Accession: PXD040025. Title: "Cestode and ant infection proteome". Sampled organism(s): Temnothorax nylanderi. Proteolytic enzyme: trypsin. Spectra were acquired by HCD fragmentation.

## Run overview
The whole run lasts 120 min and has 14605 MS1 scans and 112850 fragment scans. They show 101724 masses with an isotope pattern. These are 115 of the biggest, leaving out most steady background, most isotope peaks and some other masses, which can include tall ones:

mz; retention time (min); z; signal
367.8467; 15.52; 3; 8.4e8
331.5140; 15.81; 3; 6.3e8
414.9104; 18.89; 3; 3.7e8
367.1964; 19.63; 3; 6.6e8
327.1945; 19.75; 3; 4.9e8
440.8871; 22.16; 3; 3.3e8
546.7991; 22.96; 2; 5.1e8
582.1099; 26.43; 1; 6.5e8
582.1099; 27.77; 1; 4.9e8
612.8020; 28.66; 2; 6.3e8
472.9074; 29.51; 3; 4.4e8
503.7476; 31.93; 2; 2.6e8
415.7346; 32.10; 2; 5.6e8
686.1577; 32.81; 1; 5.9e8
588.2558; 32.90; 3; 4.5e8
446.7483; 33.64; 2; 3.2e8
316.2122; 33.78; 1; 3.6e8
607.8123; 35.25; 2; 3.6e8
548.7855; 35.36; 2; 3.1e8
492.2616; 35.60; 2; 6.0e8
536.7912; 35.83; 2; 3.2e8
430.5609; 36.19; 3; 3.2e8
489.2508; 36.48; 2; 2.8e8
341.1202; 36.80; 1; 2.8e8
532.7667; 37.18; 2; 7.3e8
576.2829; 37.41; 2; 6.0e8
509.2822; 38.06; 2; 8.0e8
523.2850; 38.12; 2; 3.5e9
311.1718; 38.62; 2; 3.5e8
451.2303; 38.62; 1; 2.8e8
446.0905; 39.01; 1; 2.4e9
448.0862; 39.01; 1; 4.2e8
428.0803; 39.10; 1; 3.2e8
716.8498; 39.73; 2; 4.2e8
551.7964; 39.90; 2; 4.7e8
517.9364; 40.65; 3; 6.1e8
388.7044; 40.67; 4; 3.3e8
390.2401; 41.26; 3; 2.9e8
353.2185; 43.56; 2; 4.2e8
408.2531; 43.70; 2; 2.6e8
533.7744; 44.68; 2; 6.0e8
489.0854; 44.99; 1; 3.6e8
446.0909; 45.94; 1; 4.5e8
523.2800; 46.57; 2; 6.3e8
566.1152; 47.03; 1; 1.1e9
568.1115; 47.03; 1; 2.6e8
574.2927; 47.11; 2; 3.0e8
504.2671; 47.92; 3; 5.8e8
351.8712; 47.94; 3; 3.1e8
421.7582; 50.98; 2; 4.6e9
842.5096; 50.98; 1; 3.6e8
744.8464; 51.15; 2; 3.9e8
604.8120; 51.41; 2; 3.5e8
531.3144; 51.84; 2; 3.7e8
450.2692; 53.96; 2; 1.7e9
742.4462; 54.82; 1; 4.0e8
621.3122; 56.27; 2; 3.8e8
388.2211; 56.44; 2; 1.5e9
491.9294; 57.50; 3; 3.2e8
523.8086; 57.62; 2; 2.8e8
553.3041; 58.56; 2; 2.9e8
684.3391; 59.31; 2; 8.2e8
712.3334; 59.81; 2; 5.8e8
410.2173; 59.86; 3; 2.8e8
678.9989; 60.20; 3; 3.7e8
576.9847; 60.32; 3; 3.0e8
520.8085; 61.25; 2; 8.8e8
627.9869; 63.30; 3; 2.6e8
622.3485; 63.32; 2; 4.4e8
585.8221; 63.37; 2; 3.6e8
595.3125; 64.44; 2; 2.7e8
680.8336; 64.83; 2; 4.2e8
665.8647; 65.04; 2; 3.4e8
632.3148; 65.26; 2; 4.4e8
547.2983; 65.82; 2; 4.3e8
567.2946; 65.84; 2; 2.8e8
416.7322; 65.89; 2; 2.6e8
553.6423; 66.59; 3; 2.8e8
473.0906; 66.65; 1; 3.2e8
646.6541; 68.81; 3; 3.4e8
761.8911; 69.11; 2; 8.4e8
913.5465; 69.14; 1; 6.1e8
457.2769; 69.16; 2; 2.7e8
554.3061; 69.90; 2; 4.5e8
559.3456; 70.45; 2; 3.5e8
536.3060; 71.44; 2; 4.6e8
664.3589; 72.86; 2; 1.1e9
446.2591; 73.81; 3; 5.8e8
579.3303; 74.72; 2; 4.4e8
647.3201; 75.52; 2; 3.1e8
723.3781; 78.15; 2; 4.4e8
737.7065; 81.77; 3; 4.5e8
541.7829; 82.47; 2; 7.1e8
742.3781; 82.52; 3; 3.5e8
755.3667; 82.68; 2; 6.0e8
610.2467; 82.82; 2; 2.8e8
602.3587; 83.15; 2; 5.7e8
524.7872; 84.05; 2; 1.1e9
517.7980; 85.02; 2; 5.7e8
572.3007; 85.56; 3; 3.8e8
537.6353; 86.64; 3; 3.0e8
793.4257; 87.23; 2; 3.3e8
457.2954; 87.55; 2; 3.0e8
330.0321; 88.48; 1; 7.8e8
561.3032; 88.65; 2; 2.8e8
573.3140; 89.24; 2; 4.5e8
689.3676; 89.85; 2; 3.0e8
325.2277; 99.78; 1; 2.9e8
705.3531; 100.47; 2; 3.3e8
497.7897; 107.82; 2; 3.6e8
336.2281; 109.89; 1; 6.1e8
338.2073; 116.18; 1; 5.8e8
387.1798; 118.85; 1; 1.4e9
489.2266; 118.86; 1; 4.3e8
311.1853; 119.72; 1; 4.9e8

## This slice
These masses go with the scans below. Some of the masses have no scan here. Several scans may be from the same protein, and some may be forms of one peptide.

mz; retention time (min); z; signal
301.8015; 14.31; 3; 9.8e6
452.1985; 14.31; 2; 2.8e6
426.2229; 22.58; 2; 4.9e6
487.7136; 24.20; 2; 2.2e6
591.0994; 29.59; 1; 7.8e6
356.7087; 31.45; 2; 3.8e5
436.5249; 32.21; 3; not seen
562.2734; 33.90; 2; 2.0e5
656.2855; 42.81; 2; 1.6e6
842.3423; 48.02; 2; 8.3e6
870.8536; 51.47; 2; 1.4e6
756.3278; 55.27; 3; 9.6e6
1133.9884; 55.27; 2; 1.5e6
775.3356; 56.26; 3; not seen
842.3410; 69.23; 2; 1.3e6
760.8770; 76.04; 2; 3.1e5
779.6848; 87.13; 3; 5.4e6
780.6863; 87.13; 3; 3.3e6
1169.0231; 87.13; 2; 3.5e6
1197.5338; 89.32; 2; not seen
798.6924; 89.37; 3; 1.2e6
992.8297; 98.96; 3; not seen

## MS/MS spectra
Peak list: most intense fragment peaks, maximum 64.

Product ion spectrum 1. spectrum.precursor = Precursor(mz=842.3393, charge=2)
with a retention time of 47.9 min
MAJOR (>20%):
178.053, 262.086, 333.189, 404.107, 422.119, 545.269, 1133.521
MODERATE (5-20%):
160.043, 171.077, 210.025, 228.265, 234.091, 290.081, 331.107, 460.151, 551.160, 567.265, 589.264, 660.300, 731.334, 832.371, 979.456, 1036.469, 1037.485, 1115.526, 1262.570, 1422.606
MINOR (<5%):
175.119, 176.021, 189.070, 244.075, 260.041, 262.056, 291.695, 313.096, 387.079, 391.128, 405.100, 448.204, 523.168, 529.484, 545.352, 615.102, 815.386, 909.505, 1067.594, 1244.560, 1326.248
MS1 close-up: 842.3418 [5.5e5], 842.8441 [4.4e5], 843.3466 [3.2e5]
Ions assigned: 175.119 -> y1 | 333.189 -> y3 | 545.269 -> y5 | 660.300 -> y6 | 731.334 -> y7 | 832.371 -> y8 | 979.456 -> y9 | 1036.469 -> y10 | 1133.521 -> y11 | 567.265 -> y11(2+) | 1262.570 -> y12 | 1422.606 -> y13 | 262.086 -> b2 | 422.119 -> b3 | 551.160 -> b4 | 1115.526 -> y11-18 | 1244.560 -> y12-18 | 244.075 -> b2-18 | 404.107 -> b3-18 | 234.091 -> a2 | 523.168 -> a4 | 290.081 -> internal C(+57.02)E | 391.128 -> internal TC(+57.02)E | 589.264 -> internal PGFTAD
Proposed sequence: C(+57.02)TC(+57.02)EPGFTADPDTGR (secure, 99%)
Protein: Multiple epidermal growth factor-like domains protein 11 (LOC112456760, A0A6J1Q0Q4, Temnothorax curvispinosus)

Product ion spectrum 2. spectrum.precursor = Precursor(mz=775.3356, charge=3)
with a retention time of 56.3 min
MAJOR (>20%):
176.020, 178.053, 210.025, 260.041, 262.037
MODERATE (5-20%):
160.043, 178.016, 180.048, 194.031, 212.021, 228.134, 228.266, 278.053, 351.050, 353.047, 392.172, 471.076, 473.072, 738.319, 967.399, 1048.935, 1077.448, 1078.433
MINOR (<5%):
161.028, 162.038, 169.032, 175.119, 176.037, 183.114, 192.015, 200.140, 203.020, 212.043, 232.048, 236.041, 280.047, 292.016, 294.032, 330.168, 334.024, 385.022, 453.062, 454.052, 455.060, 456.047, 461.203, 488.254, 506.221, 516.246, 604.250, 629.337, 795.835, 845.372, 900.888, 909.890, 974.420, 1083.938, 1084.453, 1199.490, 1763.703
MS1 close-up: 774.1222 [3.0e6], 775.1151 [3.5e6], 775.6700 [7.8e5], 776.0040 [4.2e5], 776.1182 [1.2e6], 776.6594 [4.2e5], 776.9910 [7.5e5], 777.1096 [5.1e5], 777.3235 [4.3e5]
Ions assigned: 175.119 -> y1 | 392.172 -> y3 | 604.250 -> y5 | 974.420 -> y8 | 738.319 -> y12(2+) | 795.835 -> y13(2+) | 845.372 -> y14(2+) | 909.890 -> y15(2+) | 967.399 -> y16(2+) | 1048.935 -> y17(2+) | 1077.448 -> y18(2+) | 228.134 -> b2 | 506.221 -> b4 | 900.888 -> b15-17(2+) | 200.140 -> a2
Proposed sequence: (+57.02)-LGYDEVDGQC(+57.02)RPIC(+57.02)PDGC(+57.02)R (outside chance, 35%)
Protein: Multiple epidermal growth factor-like domains protein 11 (LOC112456760, A0A6J1Q0Q4, Temnothorax curvispinosus), if the peptide is right

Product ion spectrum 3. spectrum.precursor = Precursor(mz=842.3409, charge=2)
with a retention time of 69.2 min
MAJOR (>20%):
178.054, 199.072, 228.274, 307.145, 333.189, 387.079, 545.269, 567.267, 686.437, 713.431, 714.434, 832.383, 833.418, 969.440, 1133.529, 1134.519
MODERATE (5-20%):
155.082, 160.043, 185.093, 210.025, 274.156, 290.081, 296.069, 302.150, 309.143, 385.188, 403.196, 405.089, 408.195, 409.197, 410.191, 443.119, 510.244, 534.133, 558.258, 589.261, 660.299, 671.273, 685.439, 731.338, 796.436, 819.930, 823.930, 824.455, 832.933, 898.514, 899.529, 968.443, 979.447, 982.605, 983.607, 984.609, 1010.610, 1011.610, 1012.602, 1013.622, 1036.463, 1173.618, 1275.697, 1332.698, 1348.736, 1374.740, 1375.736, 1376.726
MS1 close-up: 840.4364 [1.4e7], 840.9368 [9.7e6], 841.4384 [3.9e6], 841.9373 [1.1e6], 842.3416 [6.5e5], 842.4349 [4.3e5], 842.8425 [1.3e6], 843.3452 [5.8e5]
The same precursor as scan 1, but 21 min later. The peaks in common include that scan's y5, y6, y7, y8, y9, y10, y11 and y11(2+).
Ions assigned: 333.189 -> y3 | 545.269 -> y5 | 660.299 -> y6 | 731.338 -> y7 | 832.383 -> y8 | 979.447 -> y9 | 1036.463 -> y10 | 1133.529 -> y11 | 567.267 -> y11(2+) | 558.258 -> y11-18(2+) | 302.150 -> internal PGF | 403.196 -> internal PGFT | 589.261 -> internal PGFTAD
Proposed sequence: C(+57.02)TC(+57.02)EPGFTADPDTGR (secure, 99%)
Protein: Multiple epidermal growth factor-like domains protein 11 (LOC112456760, A0A6J1Q0Q4, Temnothorax curvispinosus)

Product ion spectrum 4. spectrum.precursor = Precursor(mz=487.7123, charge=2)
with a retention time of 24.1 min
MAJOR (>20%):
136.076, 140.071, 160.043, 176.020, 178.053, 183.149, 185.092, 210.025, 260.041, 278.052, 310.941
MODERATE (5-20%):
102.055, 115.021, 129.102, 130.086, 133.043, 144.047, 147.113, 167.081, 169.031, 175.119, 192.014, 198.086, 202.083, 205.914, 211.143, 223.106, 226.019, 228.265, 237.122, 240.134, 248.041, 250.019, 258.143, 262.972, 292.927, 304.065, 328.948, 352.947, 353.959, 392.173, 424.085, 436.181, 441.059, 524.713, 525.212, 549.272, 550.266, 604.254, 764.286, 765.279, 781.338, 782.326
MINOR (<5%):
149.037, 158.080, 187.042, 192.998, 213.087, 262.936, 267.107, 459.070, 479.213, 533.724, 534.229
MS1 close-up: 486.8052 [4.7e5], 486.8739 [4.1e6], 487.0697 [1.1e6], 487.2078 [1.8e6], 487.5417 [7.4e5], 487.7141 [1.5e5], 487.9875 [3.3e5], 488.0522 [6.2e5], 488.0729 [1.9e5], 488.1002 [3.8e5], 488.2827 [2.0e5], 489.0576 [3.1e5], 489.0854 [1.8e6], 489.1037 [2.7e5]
Ions assigned: 175.119 -> y1 | 392.173 -> y3 | 604.254 -> y5 | 764.286 -> y6 | 211.143 -> b2 | 183.149 -> a2 | 133.043 -> immonium C(cam)
Proposed sequence: PIC(+57.02)PDGC(+57.02)R (uncertain, 55%)
Protein: Multiple epidermal growth factor-like domains protein 11 (LOC112456760, A0A6J1Q0Q4, Temnothorax curvispinosus), if the peptide is right

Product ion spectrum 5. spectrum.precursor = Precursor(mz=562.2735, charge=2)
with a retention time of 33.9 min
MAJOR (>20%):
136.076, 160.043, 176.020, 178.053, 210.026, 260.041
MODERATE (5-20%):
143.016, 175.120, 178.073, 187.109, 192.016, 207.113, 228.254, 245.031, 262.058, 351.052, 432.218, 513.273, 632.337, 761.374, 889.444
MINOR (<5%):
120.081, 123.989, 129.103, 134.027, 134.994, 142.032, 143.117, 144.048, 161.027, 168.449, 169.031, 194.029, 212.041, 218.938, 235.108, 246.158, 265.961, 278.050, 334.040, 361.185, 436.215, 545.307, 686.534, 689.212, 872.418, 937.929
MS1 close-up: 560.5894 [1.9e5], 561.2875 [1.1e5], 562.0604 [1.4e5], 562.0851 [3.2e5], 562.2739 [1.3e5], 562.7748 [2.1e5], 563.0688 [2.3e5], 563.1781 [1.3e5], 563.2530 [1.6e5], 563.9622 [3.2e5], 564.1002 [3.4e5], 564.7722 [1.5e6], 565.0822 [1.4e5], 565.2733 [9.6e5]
Ions assigned: 175.120 -> y1 | 361.185 -> y3 | 432.218 -> y4 | 545.307 -> y5 | 632.337 -> y6 | 761.374 -> y7 | 889.444 -> y8 | 235.108 -> b2 | 872.418 -> y8-17 | 436.215 -> y8-18(2+) | 207.113 -> a2 | 136.076 -> immonium Y
Proposed sequence: AYQESLAADR (secure, 99%)
Protein: FAS-associated factor 1-like isoform X1 (LOC112461993, A0A6J1QMS7, Temnothorax curvispinosus)

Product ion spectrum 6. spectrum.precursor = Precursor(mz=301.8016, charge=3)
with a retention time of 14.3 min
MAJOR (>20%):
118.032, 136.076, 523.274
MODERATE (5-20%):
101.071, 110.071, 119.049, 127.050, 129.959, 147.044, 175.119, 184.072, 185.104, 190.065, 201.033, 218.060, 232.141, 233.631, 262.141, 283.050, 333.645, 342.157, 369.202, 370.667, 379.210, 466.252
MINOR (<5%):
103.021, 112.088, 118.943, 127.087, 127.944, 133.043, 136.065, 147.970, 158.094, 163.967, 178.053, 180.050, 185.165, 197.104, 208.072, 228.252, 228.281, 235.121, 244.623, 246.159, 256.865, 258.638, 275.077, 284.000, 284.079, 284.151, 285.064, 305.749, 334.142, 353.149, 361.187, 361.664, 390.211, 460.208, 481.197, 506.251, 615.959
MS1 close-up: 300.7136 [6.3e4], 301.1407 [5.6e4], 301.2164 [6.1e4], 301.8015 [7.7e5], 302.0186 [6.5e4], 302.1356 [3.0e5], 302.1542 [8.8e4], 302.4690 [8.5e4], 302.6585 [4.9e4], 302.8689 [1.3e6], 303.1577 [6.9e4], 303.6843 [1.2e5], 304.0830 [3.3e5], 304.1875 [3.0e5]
Ions assigned: 175.119 -> y1 | 232.141 -> y2 | 369.202 -> y3 | 185.104 -> y3(2+) | 466.252 -> y4 | 233.631 -> y4(2+) | 523.274 -> y5 | 262.141 -> y5(2+) | 342.157 -> y6(2+) | 370.667 -> y7(2+) | 158.094 -> y1-17 | 506.251 -> y5-17 | 333.645 -> y6-17(2+) | 190.065 -> internal GC(+57.02)-28 | 218.060 -> internal GC(+57.02) | 235.121 -> internal PH | 110.071 -> immonium H | 112.088 -> immonium R-17 | 133.043 -> immonium C(cam) | 136.076 -> immonium Y
Proposed sequence: YGC(+57.02)GPHGR (secure, 99%)
Protein: Multiple epidermal growth factor-like domains protein 11 (LOC112456760, A0A6J1Q0Q4, Temnothorax curvispinosus)

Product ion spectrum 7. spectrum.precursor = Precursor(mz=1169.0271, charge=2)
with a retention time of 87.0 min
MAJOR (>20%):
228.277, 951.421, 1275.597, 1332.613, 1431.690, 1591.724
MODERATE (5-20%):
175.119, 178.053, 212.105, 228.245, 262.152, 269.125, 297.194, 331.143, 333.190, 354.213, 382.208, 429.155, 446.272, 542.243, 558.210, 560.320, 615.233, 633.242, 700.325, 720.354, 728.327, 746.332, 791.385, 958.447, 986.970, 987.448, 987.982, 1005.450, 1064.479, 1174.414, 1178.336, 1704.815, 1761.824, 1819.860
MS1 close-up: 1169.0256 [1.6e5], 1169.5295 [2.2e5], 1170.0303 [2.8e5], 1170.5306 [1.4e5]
Ions assigned: 175.119 -> y1 | 262.152 -> y2 | 333.190 -> y3 | 446.272 -> y4 | 560.320 -> y5 | 720.354 -> y6 | 791.385 -> y7 | 951.421 -> y8 | 1064.479 -> y9 | 1275.597 -> y11 | 1332.613 -> y12 | 1431.690 -> y13 | 1591.724 -> y14 | 1704.815 -> y15 | 1761.824 -> y16 | 958.447 -> y18(2+) | 986.970 -> y19(2+) | 633.242 -> b7 | 746.332 -> b8 | 558.210 -> b6-18 | 615.233 -> b7-18 | 728.327 -> b8-18 | 212.105 -> internal PN | 269.125 -> internal GPN | 331.143 -> internal GIC(+57.02) | 382.208 -> internal GPNI
Proposed sequence: FGC(+57.02)GPGGIC(+57.02)VGPNIC(+57.02)AC(+57.02)NLASR (secure, 99%)
Protein: Multiple epidermal growth factor-like domains protein 11 (LOC112456760, A0A6J1Q0Q4, Temnothorax curvispinosus)

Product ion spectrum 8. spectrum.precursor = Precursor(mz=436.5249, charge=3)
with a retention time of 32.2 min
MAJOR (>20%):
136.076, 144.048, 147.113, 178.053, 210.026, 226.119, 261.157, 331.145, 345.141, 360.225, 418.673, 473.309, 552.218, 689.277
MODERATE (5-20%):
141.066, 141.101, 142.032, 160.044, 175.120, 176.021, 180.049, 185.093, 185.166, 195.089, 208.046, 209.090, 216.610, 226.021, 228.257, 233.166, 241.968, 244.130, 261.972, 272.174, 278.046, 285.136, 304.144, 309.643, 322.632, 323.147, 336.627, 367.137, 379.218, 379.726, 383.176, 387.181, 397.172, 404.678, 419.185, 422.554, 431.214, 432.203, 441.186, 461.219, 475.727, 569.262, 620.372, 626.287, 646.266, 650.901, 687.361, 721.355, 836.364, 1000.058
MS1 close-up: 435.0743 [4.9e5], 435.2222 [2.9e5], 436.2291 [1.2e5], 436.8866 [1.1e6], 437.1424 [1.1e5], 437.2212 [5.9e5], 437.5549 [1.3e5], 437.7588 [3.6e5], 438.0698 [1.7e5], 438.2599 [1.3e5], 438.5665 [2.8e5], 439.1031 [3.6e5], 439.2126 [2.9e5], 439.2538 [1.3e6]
Ions assigned: 175.120 -> y1 | 272.174 -> y2 | 432.203 -> y3 | 569.262 -> y4 | 285.136 -> y4(2+) | 626.287 -> y5 | 387.181 -> y6(2+) | 136.076 -> immonium Y
Proposed sequence: YQAGDFGHC(+57.02)PR (probable, 90%)
Protein: Casein kinase II subunit beta (LOC112467205, A0A6J1RF42, Temnothorax curvispinosus)

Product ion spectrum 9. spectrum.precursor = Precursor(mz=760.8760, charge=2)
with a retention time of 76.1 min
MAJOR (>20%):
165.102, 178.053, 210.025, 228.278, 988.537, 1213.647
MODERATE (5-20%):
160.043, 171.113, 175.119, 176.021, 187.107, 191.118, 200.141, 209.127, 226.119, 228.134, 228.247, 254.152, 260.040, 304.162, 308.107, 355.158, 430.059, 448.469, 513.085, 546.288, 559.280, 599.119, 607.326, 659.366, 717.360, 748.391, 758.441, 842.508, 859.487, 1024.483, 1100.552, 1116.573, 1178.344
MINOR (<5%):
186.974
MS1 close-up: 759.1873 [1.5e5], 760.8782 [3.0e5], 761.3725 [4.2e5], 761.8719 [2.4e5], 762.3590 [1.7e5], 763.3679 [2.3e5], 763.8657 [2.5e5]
Ions assigned: 175.119 -> y1 | 304.162 -> y2 | 546.288 -> y4 | 758.441 -> y6 | 859.487 -> y7 | 988.537 -> y8 | 1213.647 -> y10 | 607.326 -> y10(2+) | 308.107 -> b2
Proposed sequence: FC(+57.02)PQETVILEER (secure, 99%)
Protein: FAS-associated factor 1-like isoform X1 (LOC112461993, A0A6J1QMS7, Temnothorax curvispinosus)

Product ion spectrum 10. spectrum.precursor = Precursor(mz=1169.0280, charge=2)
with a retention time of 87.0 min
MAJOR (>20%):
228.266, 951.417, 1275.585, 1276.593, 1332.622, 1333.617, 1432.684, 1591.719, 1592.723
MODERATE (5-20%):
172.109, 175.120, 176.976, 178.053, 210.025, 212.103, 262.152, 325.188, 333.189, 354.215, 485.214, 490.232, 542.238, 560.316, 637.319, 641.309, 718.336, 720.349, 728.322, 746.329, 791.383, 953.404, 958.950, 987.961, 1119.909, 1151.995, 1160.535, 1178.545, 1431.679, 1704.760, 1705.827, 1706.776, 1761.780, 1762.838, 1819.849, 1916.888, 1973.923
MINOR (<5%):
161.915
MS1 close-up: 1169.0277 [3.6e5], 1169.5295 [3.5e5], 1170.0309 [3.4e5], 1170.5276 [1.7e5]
Same precursor as scan 7 and at about the same time. Recurring here: scan 7's y3, y5, y6, y7, y8, y12, y13 and y14.
Ions assigned: 175.120 -> y1 | 262.152 -> y2 | 333.189 -> y3 | 560.316 -> y5 | 720.349 -> y6 | 791.383 -> y7 | 951.417 -> y8 | 1178.545 -> y10 | 1332.622 -> y12 | 1431.679 -> y13 | 1591.719 -> y14 | 746.329 -> b8 | 1160.535 -> y10-18 | 728.322 -> b8-18 | 718.336 -> a8 | 212.103 -> internal GPG | 325.188 -> internal PNI | 1333.617 -> y12 iso1
Proposed sequence: FGC(+57.02)GPGGIC(+57.02)VGPNIC(+57.02)AC(+57.02)NLASR (secure, 99%)
Protein: Multiple epidermal growth factor-like domains protein 11 (LOC112456760, A0A6J1Q0Q4, Temnothorax curvispinosus)

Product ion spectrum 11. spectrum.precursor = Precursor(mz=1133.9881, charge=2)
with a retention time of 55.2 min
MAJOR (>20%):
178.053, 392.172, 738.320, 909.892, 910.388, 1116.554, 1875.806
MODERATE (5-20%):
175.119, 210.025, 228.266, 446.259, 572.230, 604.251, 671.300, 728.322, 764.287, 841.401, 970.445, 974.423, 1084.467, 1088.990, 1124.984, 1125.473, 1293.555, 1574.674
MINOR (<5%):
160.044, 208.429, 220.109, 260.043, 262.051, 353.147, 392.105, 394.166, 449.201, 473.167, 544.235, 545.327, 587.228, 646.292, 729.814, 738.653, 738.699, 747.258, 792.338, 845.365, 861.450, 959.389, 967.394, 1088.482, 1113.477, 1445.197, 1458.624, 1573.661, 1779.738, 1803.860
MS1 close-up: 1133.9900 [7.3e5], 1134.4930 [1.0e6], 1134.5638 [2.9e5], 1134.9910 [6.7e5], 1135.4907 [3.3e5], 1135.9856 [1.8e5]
Ions assigned: 175.119 -> y1 | 392.172 -> y3 | 604.251 -> y5 | 764.287 -> y6 | 974.423 -> y8 | 738.320 -> y12(2+) | 845.365 -> y14(2+) | 909.892 -> y15(2+) | 967.394 -> y16(2+) | 449.201 -> b4 | 792.338 -> b7 | 1293.555 -> b11 | 1875.806 -> b16 | 587.228 -> y5-17 | 747.258 -> y6-17 | 1113.477 -> y9-17 | 1458.624 -> y12-17 | 729.814 -> y12-17(2+) | 1573.661 -> y13-17 | 1124.984 -> parent-18(2+) | 1125.473 -> parent-17(2+) | 910.388 -> y15(2+) iso1 | 1574.674 -> y13-17 iso1
Proposed sequence: LGYDEVDGQC(+57.02)RPIC(+57.02)PDGC(+57.02)R (secure, 99%)
Protein: Multiple epidermal growth factor-like domains protein 11 (LOC112456760, A0A6J1Q0Q4, Temnothorax curvispinosus)

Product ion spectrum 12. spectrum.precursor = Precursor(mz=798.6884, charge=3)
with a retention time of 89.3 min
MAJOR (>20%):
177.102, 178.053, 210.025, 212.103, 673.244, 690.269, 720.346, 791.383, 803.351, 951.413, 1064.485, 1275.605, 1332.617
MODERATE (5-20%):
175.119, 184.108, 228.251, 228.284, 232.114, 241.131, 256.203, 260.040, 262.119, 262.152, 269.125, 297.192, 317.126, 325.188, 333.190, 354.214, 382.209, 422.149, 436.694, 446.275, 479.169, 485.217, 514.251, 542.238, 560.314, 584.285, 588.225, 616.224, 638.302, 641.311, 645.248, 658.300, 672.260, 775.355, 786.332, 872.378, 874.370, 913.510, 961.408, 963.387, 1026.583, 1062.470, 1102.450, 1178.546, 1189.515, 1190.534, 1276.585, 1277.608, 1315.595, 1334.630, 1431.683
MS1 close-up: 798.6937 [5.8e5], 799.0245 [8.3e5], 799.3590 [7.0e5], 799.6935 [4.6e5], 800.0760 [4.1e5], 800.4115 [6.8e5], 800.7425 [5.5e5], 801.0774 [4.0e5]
Relative to scan 10, the neutral mass is about 57.00 Da heavier. The peaks in common include scan 10's y3, y5, y6, y7, y8, y10, y12 and y13.
Ions assigned: 175.119 -> y1 | 262.152 -> y2 | 333.190 -> y3 | 446.275 -> y4 | 560.314 -> y5 | 720.346 -> y6 | 791.383 -> y7 | 951.413 -> y8 | 1064.485 -> y9 | 1178.546 -> y10 | 1275.605 -> y11 | 638.302 -> y11(2+) | 1332.617 -> y12 | 1431.683 -> y13 | 262.119 -> b2 | 422.149 -> b3 | 479.169 -> b4 | 690.269 -> b7 | 803.351 -> b8 | 963.387 -> b9 | 1315.595 -> y12-17 | 658.300 -> y12-17(2+) | 672.260 -> b7-18 | 177.102 -> a1 | 775.355 -> a8 | 184.108 -> internal PN-28 | 212.103 -> internal PN | 269.125 -> internal GPN | 317.126 -> internal C(+57.02)VG | 325.188 -> internal PNI | 382.209 -> internal GPNI | 485.217 -> internal PNIC(+57.02) | 584.285 -> internal PGGIC(+57.02)V
Proposed sequence: (+57.02)-FGC(+57.02)GPGGIC(+57.02)VGPNIC(+57.02)AC(+57.02)NLASR (favoured, 65%)
Protein: Multiple epidermal growth factor-like domains protein 11 (LOC112456760, A0A6J1Q0Q4, Temnothorax curvispinosus), if the peptide is right

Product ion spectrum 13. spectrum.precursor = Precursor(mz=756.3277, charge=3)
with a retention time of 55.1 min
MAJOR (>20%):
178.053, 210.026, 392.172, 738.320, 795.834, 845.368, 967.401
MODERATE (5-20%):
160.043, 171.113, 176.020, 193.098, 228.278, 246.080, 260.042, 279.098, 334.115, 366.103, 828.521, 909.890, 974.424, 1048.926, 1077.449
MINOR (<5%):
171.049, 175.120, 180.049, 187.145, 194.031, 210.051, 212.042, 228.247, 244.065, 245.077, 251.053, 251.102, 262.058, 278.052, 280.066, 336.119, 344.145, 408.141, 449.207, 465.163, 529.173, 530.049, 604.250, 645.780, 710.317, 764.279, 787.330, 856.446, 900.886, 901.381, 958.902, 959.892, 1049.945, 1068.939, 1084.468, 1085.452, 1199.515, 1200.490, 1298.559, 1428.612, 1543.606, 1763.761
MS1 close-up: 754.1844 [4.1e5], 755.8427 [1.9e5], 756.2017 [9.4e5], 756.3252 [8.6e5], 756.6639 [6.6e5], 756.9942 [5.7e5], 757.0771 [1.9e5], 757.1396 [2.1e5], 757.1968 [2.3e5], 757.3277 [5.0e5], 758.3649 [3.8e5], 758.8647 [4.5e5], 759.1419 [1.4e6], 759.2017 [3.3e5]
Same neutral mass as scan 11, at another charge and at about the same time. Recurring here: scan 11's y3, y5, y6, y8, y12(2+), y14(2+), y15(2+) and y16(2+).
Ions assigned: 175.120 -> y1 | 392.172 -> y3 | 604.250 -> y5 | 764.279 -> y6 | 974.424 -> y8 | 645.780 -> y10(2+) | 738.320 -> y12(2+) | 795.834 -> y13(2+) | 845.368 -> y14(2+) | 909.890 -> y15(2+) | 967.401 -> y16(2+) | 1048.926 -> y17(2+) | 1077.449 -> y18(2+) | 171.113 -> b2 | 449.207 -> b4 | 787.330 -> y13-17(2+) | 900.886 -> y15-18(2+) | 901.381 -> y15-17(2+) | 958.902 -> y16-17(2+) | 1068.939 -> y18-17(2+) | 336.119 -> internal GYD | 344.145 -> internal DEV | 408.141 -> internal YDE | 465.163 -> internal GYDE
Proposed sequence: LGYDEVDGQC(+57.02)RPIC(+57.02)PDGC(+57.02)R (secure, 99%)
Protein: Multiple epidermal growth factor-like domains protein 11 (LOC112456760, A0A6J1Q0Q4, Temnothorax curvispinosus)

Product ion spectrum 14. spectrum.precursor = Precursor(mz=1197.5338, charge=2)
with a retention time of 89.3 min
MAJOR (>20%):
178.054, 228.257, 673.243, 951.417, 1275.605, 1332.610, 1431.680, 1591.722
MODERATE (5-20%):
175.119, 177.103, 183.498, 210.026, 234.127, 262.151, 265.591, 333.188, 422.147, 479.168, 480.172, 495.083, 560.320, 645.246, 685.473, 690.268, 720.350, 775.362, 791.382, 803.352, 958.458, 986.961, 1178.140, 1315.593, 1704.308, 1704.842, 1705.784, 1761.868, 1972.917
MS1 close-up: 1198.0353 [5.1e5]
Relative to scan 10, the neutral mass is about 57.01 Da heavier. Shared peaks include scan 10's y3, y5, y6, y7, y8, y12, y13 and y14. Shifted by that mass: that scan's b8 to 803.352.
Ions assigned: 175.119 -> y1 | 262.151 -> y2 | 333.188 -> y3 | 560.320 -> y5 | 720.350 -> y6 | 791.382 -> y7 | 951.417 -> y8 | 1275.605 -> y11 | 1332.610 -> y12 | 1431.680 -> y13 | 1591.722 -> y14 | 958.458 -> y18(2+) | 1972.917 -> y19 | 986.961 -> y19(2+) | 422.147 -> b3 | 479.168 -> b4 | 690.268 -> b7 | 803.352 -> b8 | 1315.593 -> y12-17 | 177.103 -> a1 | 234.127 -> a2 | 775.362 -> a8
Proposed sequence: (+57.02)-FGC(+57.02)GPGGIC(+57.02)VGPNIC(+57.02)AC(+57.02)NLASR (favoured, 70%)
Protein: Multiple epidermal growth factor-like domains protein 11 (LOC112456760, A0A6J1Q0Q4, Temnothorax curvispinosus), if the peptide is right

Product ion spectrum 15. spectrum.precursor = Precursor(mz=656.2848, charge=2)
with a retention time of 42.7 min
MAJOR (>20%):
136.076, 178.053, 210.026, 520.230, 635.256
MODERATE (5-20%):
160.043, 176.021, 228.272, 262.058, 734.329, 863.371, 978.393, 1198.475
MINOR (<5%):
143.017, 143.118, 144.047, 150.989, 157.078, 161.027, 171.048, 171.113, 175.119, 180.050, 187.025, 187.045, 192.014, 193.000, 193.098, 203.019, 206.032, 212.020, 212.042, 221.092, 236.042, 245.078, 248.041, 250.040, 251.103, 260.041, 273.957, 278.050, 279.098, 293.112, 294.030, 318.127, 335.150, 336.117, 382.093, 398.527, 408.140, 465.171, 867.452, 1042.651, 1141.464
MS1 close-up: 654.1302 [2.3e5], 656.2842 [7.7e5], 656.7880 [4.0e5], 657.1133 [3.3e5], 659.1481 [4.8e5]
Against scan 13, this peptide measures about 955.41 Da lighter. The peaks in common include scan 13's b2 and y1. Moved by the same mass, divided by the ion's charge: scan 13's y13(2+) to 318.127 (y5(2+) here).
Ions assigned: 175.119 -> y1 | 335.150 -> y2 | 520.230 -> y4 | 635.256 -> y5 | 318.127 -> y5(2+) | 734.329 -> y6 | 863.371 -> y7 | 978.393 -> y8 | 1141.464 -> y9 | 1198.475 -> y10 | 171.113 -> b2 | 143.118 -> a2 | 336.117 -> internal GYD | 408.140 -> internal YDE | 136.076 -> immonium Y
Proposed sequence: LGYDEVDGQC(+57.02)R (secure, 99%)
Protein: Multiple epidermal growth factor-like domains protein 11 (LOC112456760, A0A6J1Q0Q4, Temnothorax curvispinosus)

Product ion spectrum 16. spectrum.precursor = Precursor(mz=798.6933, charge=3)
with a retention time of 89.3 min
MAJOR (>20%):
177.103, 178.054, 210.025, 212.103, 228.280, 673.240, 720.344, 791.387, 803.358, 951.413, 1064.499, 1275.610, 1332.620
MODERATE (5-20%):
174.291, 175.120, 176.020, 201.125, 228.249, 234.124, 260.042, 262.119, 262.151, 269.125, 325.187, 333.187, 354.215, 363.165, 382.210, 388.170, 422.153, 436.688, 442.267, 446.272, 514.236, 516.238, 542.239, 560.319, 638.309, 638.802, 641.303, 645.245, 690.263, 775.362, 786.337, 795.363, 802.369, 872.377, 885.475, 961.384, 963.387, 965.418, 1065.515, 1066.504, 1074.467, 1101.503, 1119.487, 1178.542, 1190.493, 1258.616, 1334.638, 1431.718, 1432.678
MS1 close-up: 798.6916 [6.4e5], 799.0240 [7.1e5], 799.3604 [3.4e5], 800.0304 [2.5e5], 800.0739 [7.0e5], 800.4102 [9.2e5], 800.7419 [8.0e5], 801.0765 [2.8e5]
Relative to scan 10, the neutral mass is about 57.02 Da heavier. Shared peaks include scan 10's y2, y3, y5, y6, y7, y8, y10 and y12. Shifted by that mass: scan 10's b8 to 803.358.
Ions assigned: 175.120 -> y1 | 262.151 -> y2 | 333.187 -> y3 | 446.272 -> y4 | 560.319 -> y5 | 720.344 -> y6 | 791.387 -> y7 | 951.413 -> y8 | 1064.499 -> y9 | 1178.542 -> y10 | 1275.610 -> y11 | 638.309 -> y11(2+) | 1332.620 -> y12 | 262.119 -> b2 | 422.153 -> b3 | 690.263 -> b7 | 803.358 -> b8 | 963.387 -> b9 | 1119.487 -> b11 | 177.103 -> a1 | 234.124 -> a2 | 775.362 -> a8 | 212.103 -> internal PN | 269.125 -> internal GPN | 325.187 -> internal PNI | 382.210 -> internal GPNI | 388.170 -> internal NIC(+57.02)
Proposed sequence: (+57.02)-FGC(+57.02)GPGGIC(+57.02)VGPNIC(+57.02)AC(+57.02)NLASR (favoured, 70%)
Protein: Multiple epidermal growth factor-like domains protein 11 (LOC112456760, A0A6J1Q0Q4, Temnothorax curvispinosus), if the peptide is right

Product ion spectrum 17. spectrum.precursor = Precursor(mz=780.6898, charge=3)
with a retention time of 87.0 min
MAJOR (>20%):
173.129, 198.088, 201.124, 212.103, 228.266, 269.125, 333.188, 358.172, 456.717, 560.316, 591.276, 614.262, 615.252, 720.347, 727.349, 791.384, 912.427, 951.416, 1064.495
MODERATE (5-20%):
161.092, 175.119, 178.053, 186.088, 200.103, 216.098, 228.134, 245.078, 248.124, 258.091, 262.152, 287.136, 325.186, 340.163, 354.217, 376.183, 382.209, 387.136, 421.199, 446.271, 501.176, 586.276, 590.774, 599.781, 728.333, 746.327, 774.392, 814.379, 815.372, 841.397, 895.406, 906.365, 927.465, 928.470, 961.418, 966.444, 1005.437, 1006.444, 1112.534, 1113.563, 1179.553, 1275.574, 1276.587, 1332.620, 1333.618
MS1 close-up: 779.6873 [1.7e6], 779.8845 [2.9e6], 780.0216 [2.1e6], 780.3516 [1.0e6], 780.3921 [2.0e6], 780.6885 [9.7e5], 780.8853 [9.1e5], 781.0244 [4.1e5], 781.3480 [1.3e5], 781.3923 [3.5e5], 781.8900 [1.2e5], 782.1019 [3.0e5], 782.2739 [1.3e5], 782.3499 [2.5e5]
Ions assigned: 175.119 -> y1 | 262.152 -> y2 | 333.188 -> y3 | 446.271 -> y4 | 560.316 -> y5 | 720.347 -> y6 | 791.384 -> y7 | 951.416 -> y8 | 1064.495 -> y9 | 1275.574 -> y11 | 1332.620 -> y12 | 746.327 -> b8 | 906.365 -> b9 | 1005.437 -> b10 | 212.103 -> internal GPG | 228.134 -> internal GGI | 269.125 -> internal GPN | 325.186 -> internal PNI | 382.209 -> internal GPNI | 1006.444 -> b10 iso1 | 1276.587 -> y11 iso1 | 1333.618 -> y12 iso1
Proposed sequence: FGC(+57.02)GPGGIC(+57.02)VGPNIC(+57.02)AC(+57.02)NLASR with an M+3 precursor (secure, 98%)
Protein: Multiple epidermal growth factor-like domains protein 11 (LOC112456760, A0A6J1Q0Q4, Temnothorax curvispinosus)

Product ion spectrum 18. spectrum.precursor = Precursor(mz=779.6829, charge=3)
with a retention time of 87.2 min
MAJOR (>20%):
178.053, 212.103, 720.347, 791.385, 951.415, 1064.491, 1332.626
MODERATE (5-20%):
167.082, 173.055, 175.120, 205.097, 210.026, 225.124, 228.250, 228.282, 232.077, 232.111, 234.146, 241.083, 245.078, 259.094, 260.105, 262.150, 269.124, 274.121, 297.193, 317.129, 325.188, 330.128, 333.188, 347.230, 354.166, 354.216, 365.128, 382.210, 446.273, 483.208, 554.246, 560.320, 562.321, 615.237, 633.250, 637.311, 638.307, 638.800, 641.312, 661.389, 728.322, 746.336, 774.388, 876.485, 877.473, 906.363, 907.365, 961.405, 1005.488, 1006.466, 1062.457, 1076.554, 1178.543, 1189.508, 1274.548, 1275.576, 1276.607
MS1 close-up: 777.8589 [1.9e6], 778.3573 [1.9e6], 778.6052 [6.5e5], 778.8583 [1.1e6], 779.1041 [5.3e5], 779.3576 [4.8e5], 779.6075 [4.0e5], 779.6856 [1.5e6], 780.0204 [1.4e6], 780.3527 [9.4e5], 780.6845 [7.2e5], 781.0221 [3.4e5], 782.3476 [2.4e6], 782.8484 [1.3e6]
The same neutral mass as scan 7, at another charge and at about the same time. Recurring here: that scan's y4, y5, y6, y7, y8, y9, y11 and y12.
Ions assigned: 175.120 -> y1 | 262.150 -> y2 | 333.188 -> y3 | 446.273 -> y4 | 560.320 -> y5 | 720.347 -> y6 | 791.385 -> y7 | 951.415 -> y8 | 1064.491 -> y9 | 1178.543 -> y10 | 1275.576 -> y11 | 638.307 -> y11(2+) | 1332.626 -> y12 | 205.097 -> b2 | 365.128 -> b3 | 633.250 -> b7 | 746.336 -> b8 | 906.363 -> b9 | 1062.457 -> b11 | 615.237 -> b7-18 | 728.322 -> b8-18 | 212.103 -> internal PN | 232.077 -> internal C(+57.02)A | 232.111 -> internal C(+57.02)V-28 | 260.105 -> internal C(+57.02)V | 269.124 -> internal GPN | 274.121 -> internal IC(+57.02) | 317.129 -> internal C(+57.02)VG | 325.188 -> internal PNI | 382.210 -> internal GPNI | 907.365 -> b9 iso1
Proposed sequence: FGC(+57.02)GPGGIC(+57.02)VGPNIC(+57.02)AC(+57.02)NLASR (secure, 99%)
Protein: Multiple epidermal growth factor-like domains protein 11 (LOC112456760, A0A6J1Q0Q4, Temnothorax curvispinosus)

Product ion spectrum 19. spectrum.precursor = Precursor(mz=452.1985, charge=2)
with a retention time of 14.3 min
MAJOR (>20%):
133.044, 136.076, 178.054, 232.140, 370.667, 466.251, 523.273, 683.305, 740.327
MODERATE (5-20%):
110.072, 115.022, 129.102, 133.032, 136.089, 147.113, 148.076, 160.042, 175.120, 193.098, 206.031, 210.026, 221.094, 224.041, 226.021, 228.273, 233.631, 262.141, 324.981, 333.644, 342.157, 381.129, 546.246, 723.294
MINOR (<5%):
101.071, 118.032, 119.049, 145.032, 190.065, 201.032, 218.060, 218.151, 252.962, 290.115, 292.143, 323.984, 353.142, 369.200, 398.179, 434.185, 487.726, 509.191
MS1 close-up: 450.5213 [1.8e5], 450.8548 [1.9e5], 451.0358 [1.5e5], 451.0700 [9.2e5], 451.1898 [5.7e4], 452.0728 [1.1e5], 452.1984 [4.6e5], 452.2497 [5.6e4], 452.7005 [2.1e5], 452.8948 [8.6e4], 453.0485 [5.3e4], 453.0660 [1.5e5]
Same neutral mass as scan 6, at another charge and at about the same time. Shared peaks include that scan's y2, y3, y4, y4(2+), y5, y5(2+), y6(2+) and y7(2+).
Ions assigned: 175.120 -> y1 | 232.140 -> y2 | 369.200 -> y3 | 466.251 -> y4 | 233.631 -> y4(2+) | 523.273 -> y5 | 262.141 -> y5(2+) | 683.305 -> y6 | 342.157 -> y6(2+) | 740.327 -> y7 | 370.667 -> y7(2+) | 221.094 -> b2 | 381.129 -> b3 | 333.644 -> y6-17(2+) | 723.294 -> y7-17 | 193.098 -> a2 | 190.065 -> internal GC(+57.02)-28 | 218.060 -> internal GC(+57.02) | 292.143 -> internal GPH | 110.072 -> immonium H | 133.044 -> immonium C(cam) | 136.076 -> immonium Y
Proposed sequence: YGC(+57.02)GPHGR (secure, 99%)
Protein: Multiple epidermal growth factor-like domains protein 11 (LOC112456760, A0A6J1Q0Q4, Temnothorax curvispinosus)

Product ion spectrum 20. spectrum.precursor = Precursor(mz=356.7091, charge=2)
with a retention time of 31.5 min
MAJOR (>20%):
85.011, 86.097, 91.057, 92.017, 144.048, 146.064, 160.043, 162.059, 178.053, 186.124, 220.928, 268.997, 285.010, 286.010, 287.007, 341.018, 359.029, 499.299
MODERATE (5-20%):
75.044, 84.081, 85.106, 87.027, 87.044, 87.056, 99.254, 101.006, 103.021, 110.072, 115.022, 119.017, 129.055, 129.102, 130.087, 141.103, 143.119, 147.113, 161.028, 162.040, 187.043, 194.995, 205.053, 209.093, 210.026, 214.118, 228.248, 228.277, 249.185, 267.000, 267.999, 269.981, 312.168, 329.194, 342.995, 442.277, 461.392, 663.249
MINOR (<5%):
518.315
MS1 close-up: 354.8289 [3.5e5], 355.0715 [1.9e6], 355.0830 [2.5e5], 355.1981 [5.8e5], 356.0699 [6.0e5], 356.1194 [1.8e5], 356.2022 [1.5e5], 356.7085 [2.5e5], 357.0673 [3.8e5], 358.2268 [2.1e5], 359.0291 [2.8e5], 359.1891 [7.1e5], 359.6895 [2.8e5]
Ions assigned: no ion series assigned
Proposed sequence: unknown

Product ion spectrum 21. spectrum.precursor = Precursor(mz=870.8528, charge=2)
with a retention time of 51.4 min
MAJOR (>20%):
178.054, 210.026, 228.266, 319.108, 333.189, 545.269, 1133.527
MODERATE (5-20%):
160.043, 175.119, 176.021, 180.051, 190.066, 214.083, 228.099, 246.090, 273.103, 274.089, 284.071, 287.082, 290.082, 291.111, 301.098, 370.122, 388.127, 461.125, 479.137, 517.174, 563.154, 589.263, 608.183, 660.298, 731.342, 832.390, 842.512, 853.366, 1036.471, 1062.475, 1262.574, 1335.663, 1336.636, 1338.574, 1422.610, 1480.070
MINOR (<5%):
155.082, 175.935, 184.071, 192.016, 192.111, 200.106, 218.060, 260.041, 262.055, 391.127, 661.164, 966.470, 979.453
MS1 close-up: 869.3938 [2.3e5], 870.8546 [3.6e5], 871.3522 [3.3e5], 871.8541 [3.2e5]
Compared with scan 3, the neutral mass is about 57.02 Da heavier. Shared peaks include scan 3's y3, y5, y6, y7, y8, y9, y10 and y11.
Ions assigned: 175.119 -> y1 | 333.189 -> y3 | 545.269 -> y5 | 660.298 -> y6 | 731.342 -> y7 | 832.390 -> y8 | 979.453 -> y9 | 1036.471 -> y10 | 1133.527 -> y11 | 1262.574 -> y12 | 1422.610 -> y13 | 218.060 -> b1 | 319.108 -> b2 | 479.137 -> b3 | 608.183 -> b4 | 301.098 -> b2-18 | 461.125 -> b3-18 | 190.066 -> a1 | 291.111 -> a2 | 155.082 -> internal PG | 290.082 -> internal C(+57.02)E | 391.127 -> internal TC(+57.02)E | 589.263 -> internal PGFTAD
Proposed sequence: (+57.02)-C(+57.02)TC(+57.02)EPGFTADPDTGR (probable, 90%)
Protein: Multiple epidermal growth factor-like domains protein 11 (LOC112456760, A0A6J1Q0Q4, Temnothorax curvispinosus)

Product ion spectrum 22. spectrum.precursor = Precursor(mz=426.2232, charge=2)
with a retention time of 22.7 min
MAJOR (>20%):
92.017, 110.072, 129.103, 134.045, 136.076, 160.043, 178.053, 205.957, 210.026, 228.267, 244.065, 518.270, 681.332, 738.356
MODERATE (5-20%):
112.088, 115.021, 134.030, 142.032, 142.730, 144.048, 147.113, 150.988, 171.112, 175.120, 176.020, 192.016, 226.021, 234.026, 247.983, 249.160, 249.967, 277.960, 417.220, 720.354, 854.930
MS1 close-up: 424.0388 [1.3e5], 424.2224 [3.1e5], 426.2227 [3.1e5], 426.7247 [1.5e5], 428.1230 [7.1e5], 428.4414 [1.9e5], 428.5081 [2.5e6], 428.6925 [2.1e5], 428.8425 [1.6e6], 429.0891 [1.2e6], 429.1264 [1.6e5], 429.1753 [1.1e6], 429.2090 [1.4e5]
Ions assigned: 175.120 -> y1 | 417.220 -> y3 | 518.270 -> y4 | 681.332 -> y5 | 738.356 -> y6 | 171.112 -> b2 | 112.088 -> immonium R-17 | 136.076 -> immonium Y
Proposed sequence: IGYTQNR (secure, 99%)
Protein: Multiple epidermal growth factor-like domains protein 11 (LOC112456760, A0A6J1Q0Q4, Temnothorax curvispinosus)

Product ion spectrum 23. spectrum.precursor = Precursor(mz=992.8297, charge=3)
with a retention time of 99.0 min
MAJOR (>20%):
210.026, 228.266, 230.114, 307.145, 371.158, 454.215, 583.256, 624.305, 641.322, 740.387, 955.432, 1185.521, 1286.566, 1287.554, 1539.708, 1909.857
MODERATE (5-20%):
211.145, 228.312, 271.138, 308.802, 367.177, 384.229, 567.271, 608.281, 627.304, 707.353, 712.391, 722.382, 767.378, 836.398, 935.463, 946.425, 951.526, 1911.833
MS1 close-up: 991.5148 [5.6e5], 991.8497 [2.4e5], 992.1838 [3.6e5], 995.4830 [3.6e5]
Ions assigned: no ion series assigned
Proposed sequence: no peptide assigned

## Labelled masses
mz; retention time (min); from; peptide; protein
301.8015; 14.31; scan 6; YGC(+57.02)GPHGR; Multiple epidermal growth factor-like domains protein 11 (A0A6J1Q0Q4)
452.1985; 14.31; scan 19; YGC(+57.02)GPHGR; Multiple epidermal growth factor-like domains protein 11 (A0A6J1Q0Q4)
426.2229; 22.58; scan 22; IGYTQNR; Multiple epidermal growth factor-like domains protein 11 (A0A6J1Q0Q4)
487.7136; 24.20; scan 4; PIC(+57.02)PDGC(+57.02)R (uncertain); Multiple epidermal growth factor-like domains protein 11 (A0A6J1Q0Q4), if the peptide is right
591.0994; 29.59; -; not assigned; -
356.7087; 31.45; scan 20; not assigned; -
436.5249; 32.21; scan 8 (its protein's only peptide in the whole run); YQAGDFGHC(+57.02)PR; Casein kinase II subunit beta (A0A6J1RF42) (rests on one peptide)
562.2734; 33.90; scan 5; AYQESLAADR; FAS-associated factor 1-like isoform X1 (A0A6J1QMS7)
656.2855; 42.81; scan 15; LGYDEVDGQC(+57.02)R; Multiple epidermal growth factor-like domains protein 11 (A0A6J1Q0Q4)
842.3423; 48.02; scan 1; C(+57.02)TC(+57.02)EPGFTADPDTGR; Multiple epidermal growth factor-like domains protein 11 (A0A6J1Q0Q4)
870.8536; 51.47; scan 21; (+57.02)-C(+57.02)TC(+57.02)EPGFTADPDTGR; Multiple epidermal growth factor-like domains protein 11 (A0A6J1Q0Q4)
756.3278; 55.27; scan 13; LGYDEVDGQC(+57.02)RPIC(+57.02)PDGC(+57.02)R; Multiple epidermal growth factor-like domains protein 11 (A0A6J1Q0Q4)
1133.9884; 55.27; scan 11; LGYDEVDGQC(+57.02)RPIC(+57.02)PDGC(+57.02)R; Multiple epidermal growth factor-like domains protein 11 (A0A6J1Q0Q4)
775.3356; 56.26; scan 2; (+57.02)-LGYDEVDGQC(+57.02)RPIC(+57.02)PDGC(+57.02)R (only a guess); Multiple epidermal growth factor-like domains protein 11 (A0A6J1Q0Q4), if the peptide is right
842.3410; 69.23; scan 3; C(+57.02)TC(+57.02)EPGFTADPDTGR; Multiple epidermal growth factor-like domains protein 11 (A0A6J1Q0Q4)
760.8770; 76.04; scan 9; FC(+57.02)PQETVILEER; FAS-associated factor 1-like isoform X1 (A0A6J1QMS7)
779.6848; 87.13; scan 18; FGC(+57.02)GPGGIC(+57.02)VGPNIC(+57.02)AC(+57.02)NLASR; Multiple epidermal growth factor-like domains protein 11 (A0A6J1Q0Q4)
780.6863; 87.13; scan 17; FGC(+57.02)GPGGIC(+57.02)VGPNIC(+57.02)AC(+57.02)NLASR with an M+3 precursor; Multiple epidermal growth factor-like domains protein 11 (A0A6J1Q0Q4)
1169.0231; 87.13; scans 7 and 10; FGC(+57.02)GPGGIC(+57.02)VGPNIC(+57.02)AC(+57.02)NLASR; Multiple epidermal growth factor-like domains protein 11 (A0A6J1Q0Q4)
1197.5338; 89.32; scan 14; (+57.02)-FGC(+57.02)GPGGIC(+57.02)VGPNIC(+57.02)AC(+57.02)NLASR (uncertain); Multiple epidermal growth factor-like domains protein 11 (A0A6J1Q0Q4), if the peptide is right
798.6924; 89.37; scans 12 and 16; (+57.02)-FGC(+57.02)GPGGIC(+57.02)VGPNIC(+57.02)AC(+57.02)NLASR (uncertain); Multiple epidermal growth factor-like domains protein 11 (A0A6J1Q0Q4), if the peptide is right
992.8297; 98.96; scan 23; not assigned; -

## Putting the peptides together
- Scans 1, 3, 6, 7, 10, 11, 13, 15, 17, 18, 19, 21 and 22: 6 peptides of Multiple epidermal growth factor-like domains protein 11 (LOC112456760, A0A6J1Q0Q4, Temnothorax curvispinosus). These scans cover residues 159-177, 259-265, 340-347, 354-368 and 386-407 of its 1467 residues. Scans 2, 4, 12, 14 and 16 may belong here too.
- Scans 5 and 9: 2 peptides of FAS-associated factor 1-like isoform X1 (LOC112461993, A0A6J1QMS7, Temnothorax curvispinosus). These scans cover residues 525-534 and 653-664 of its 664 residues.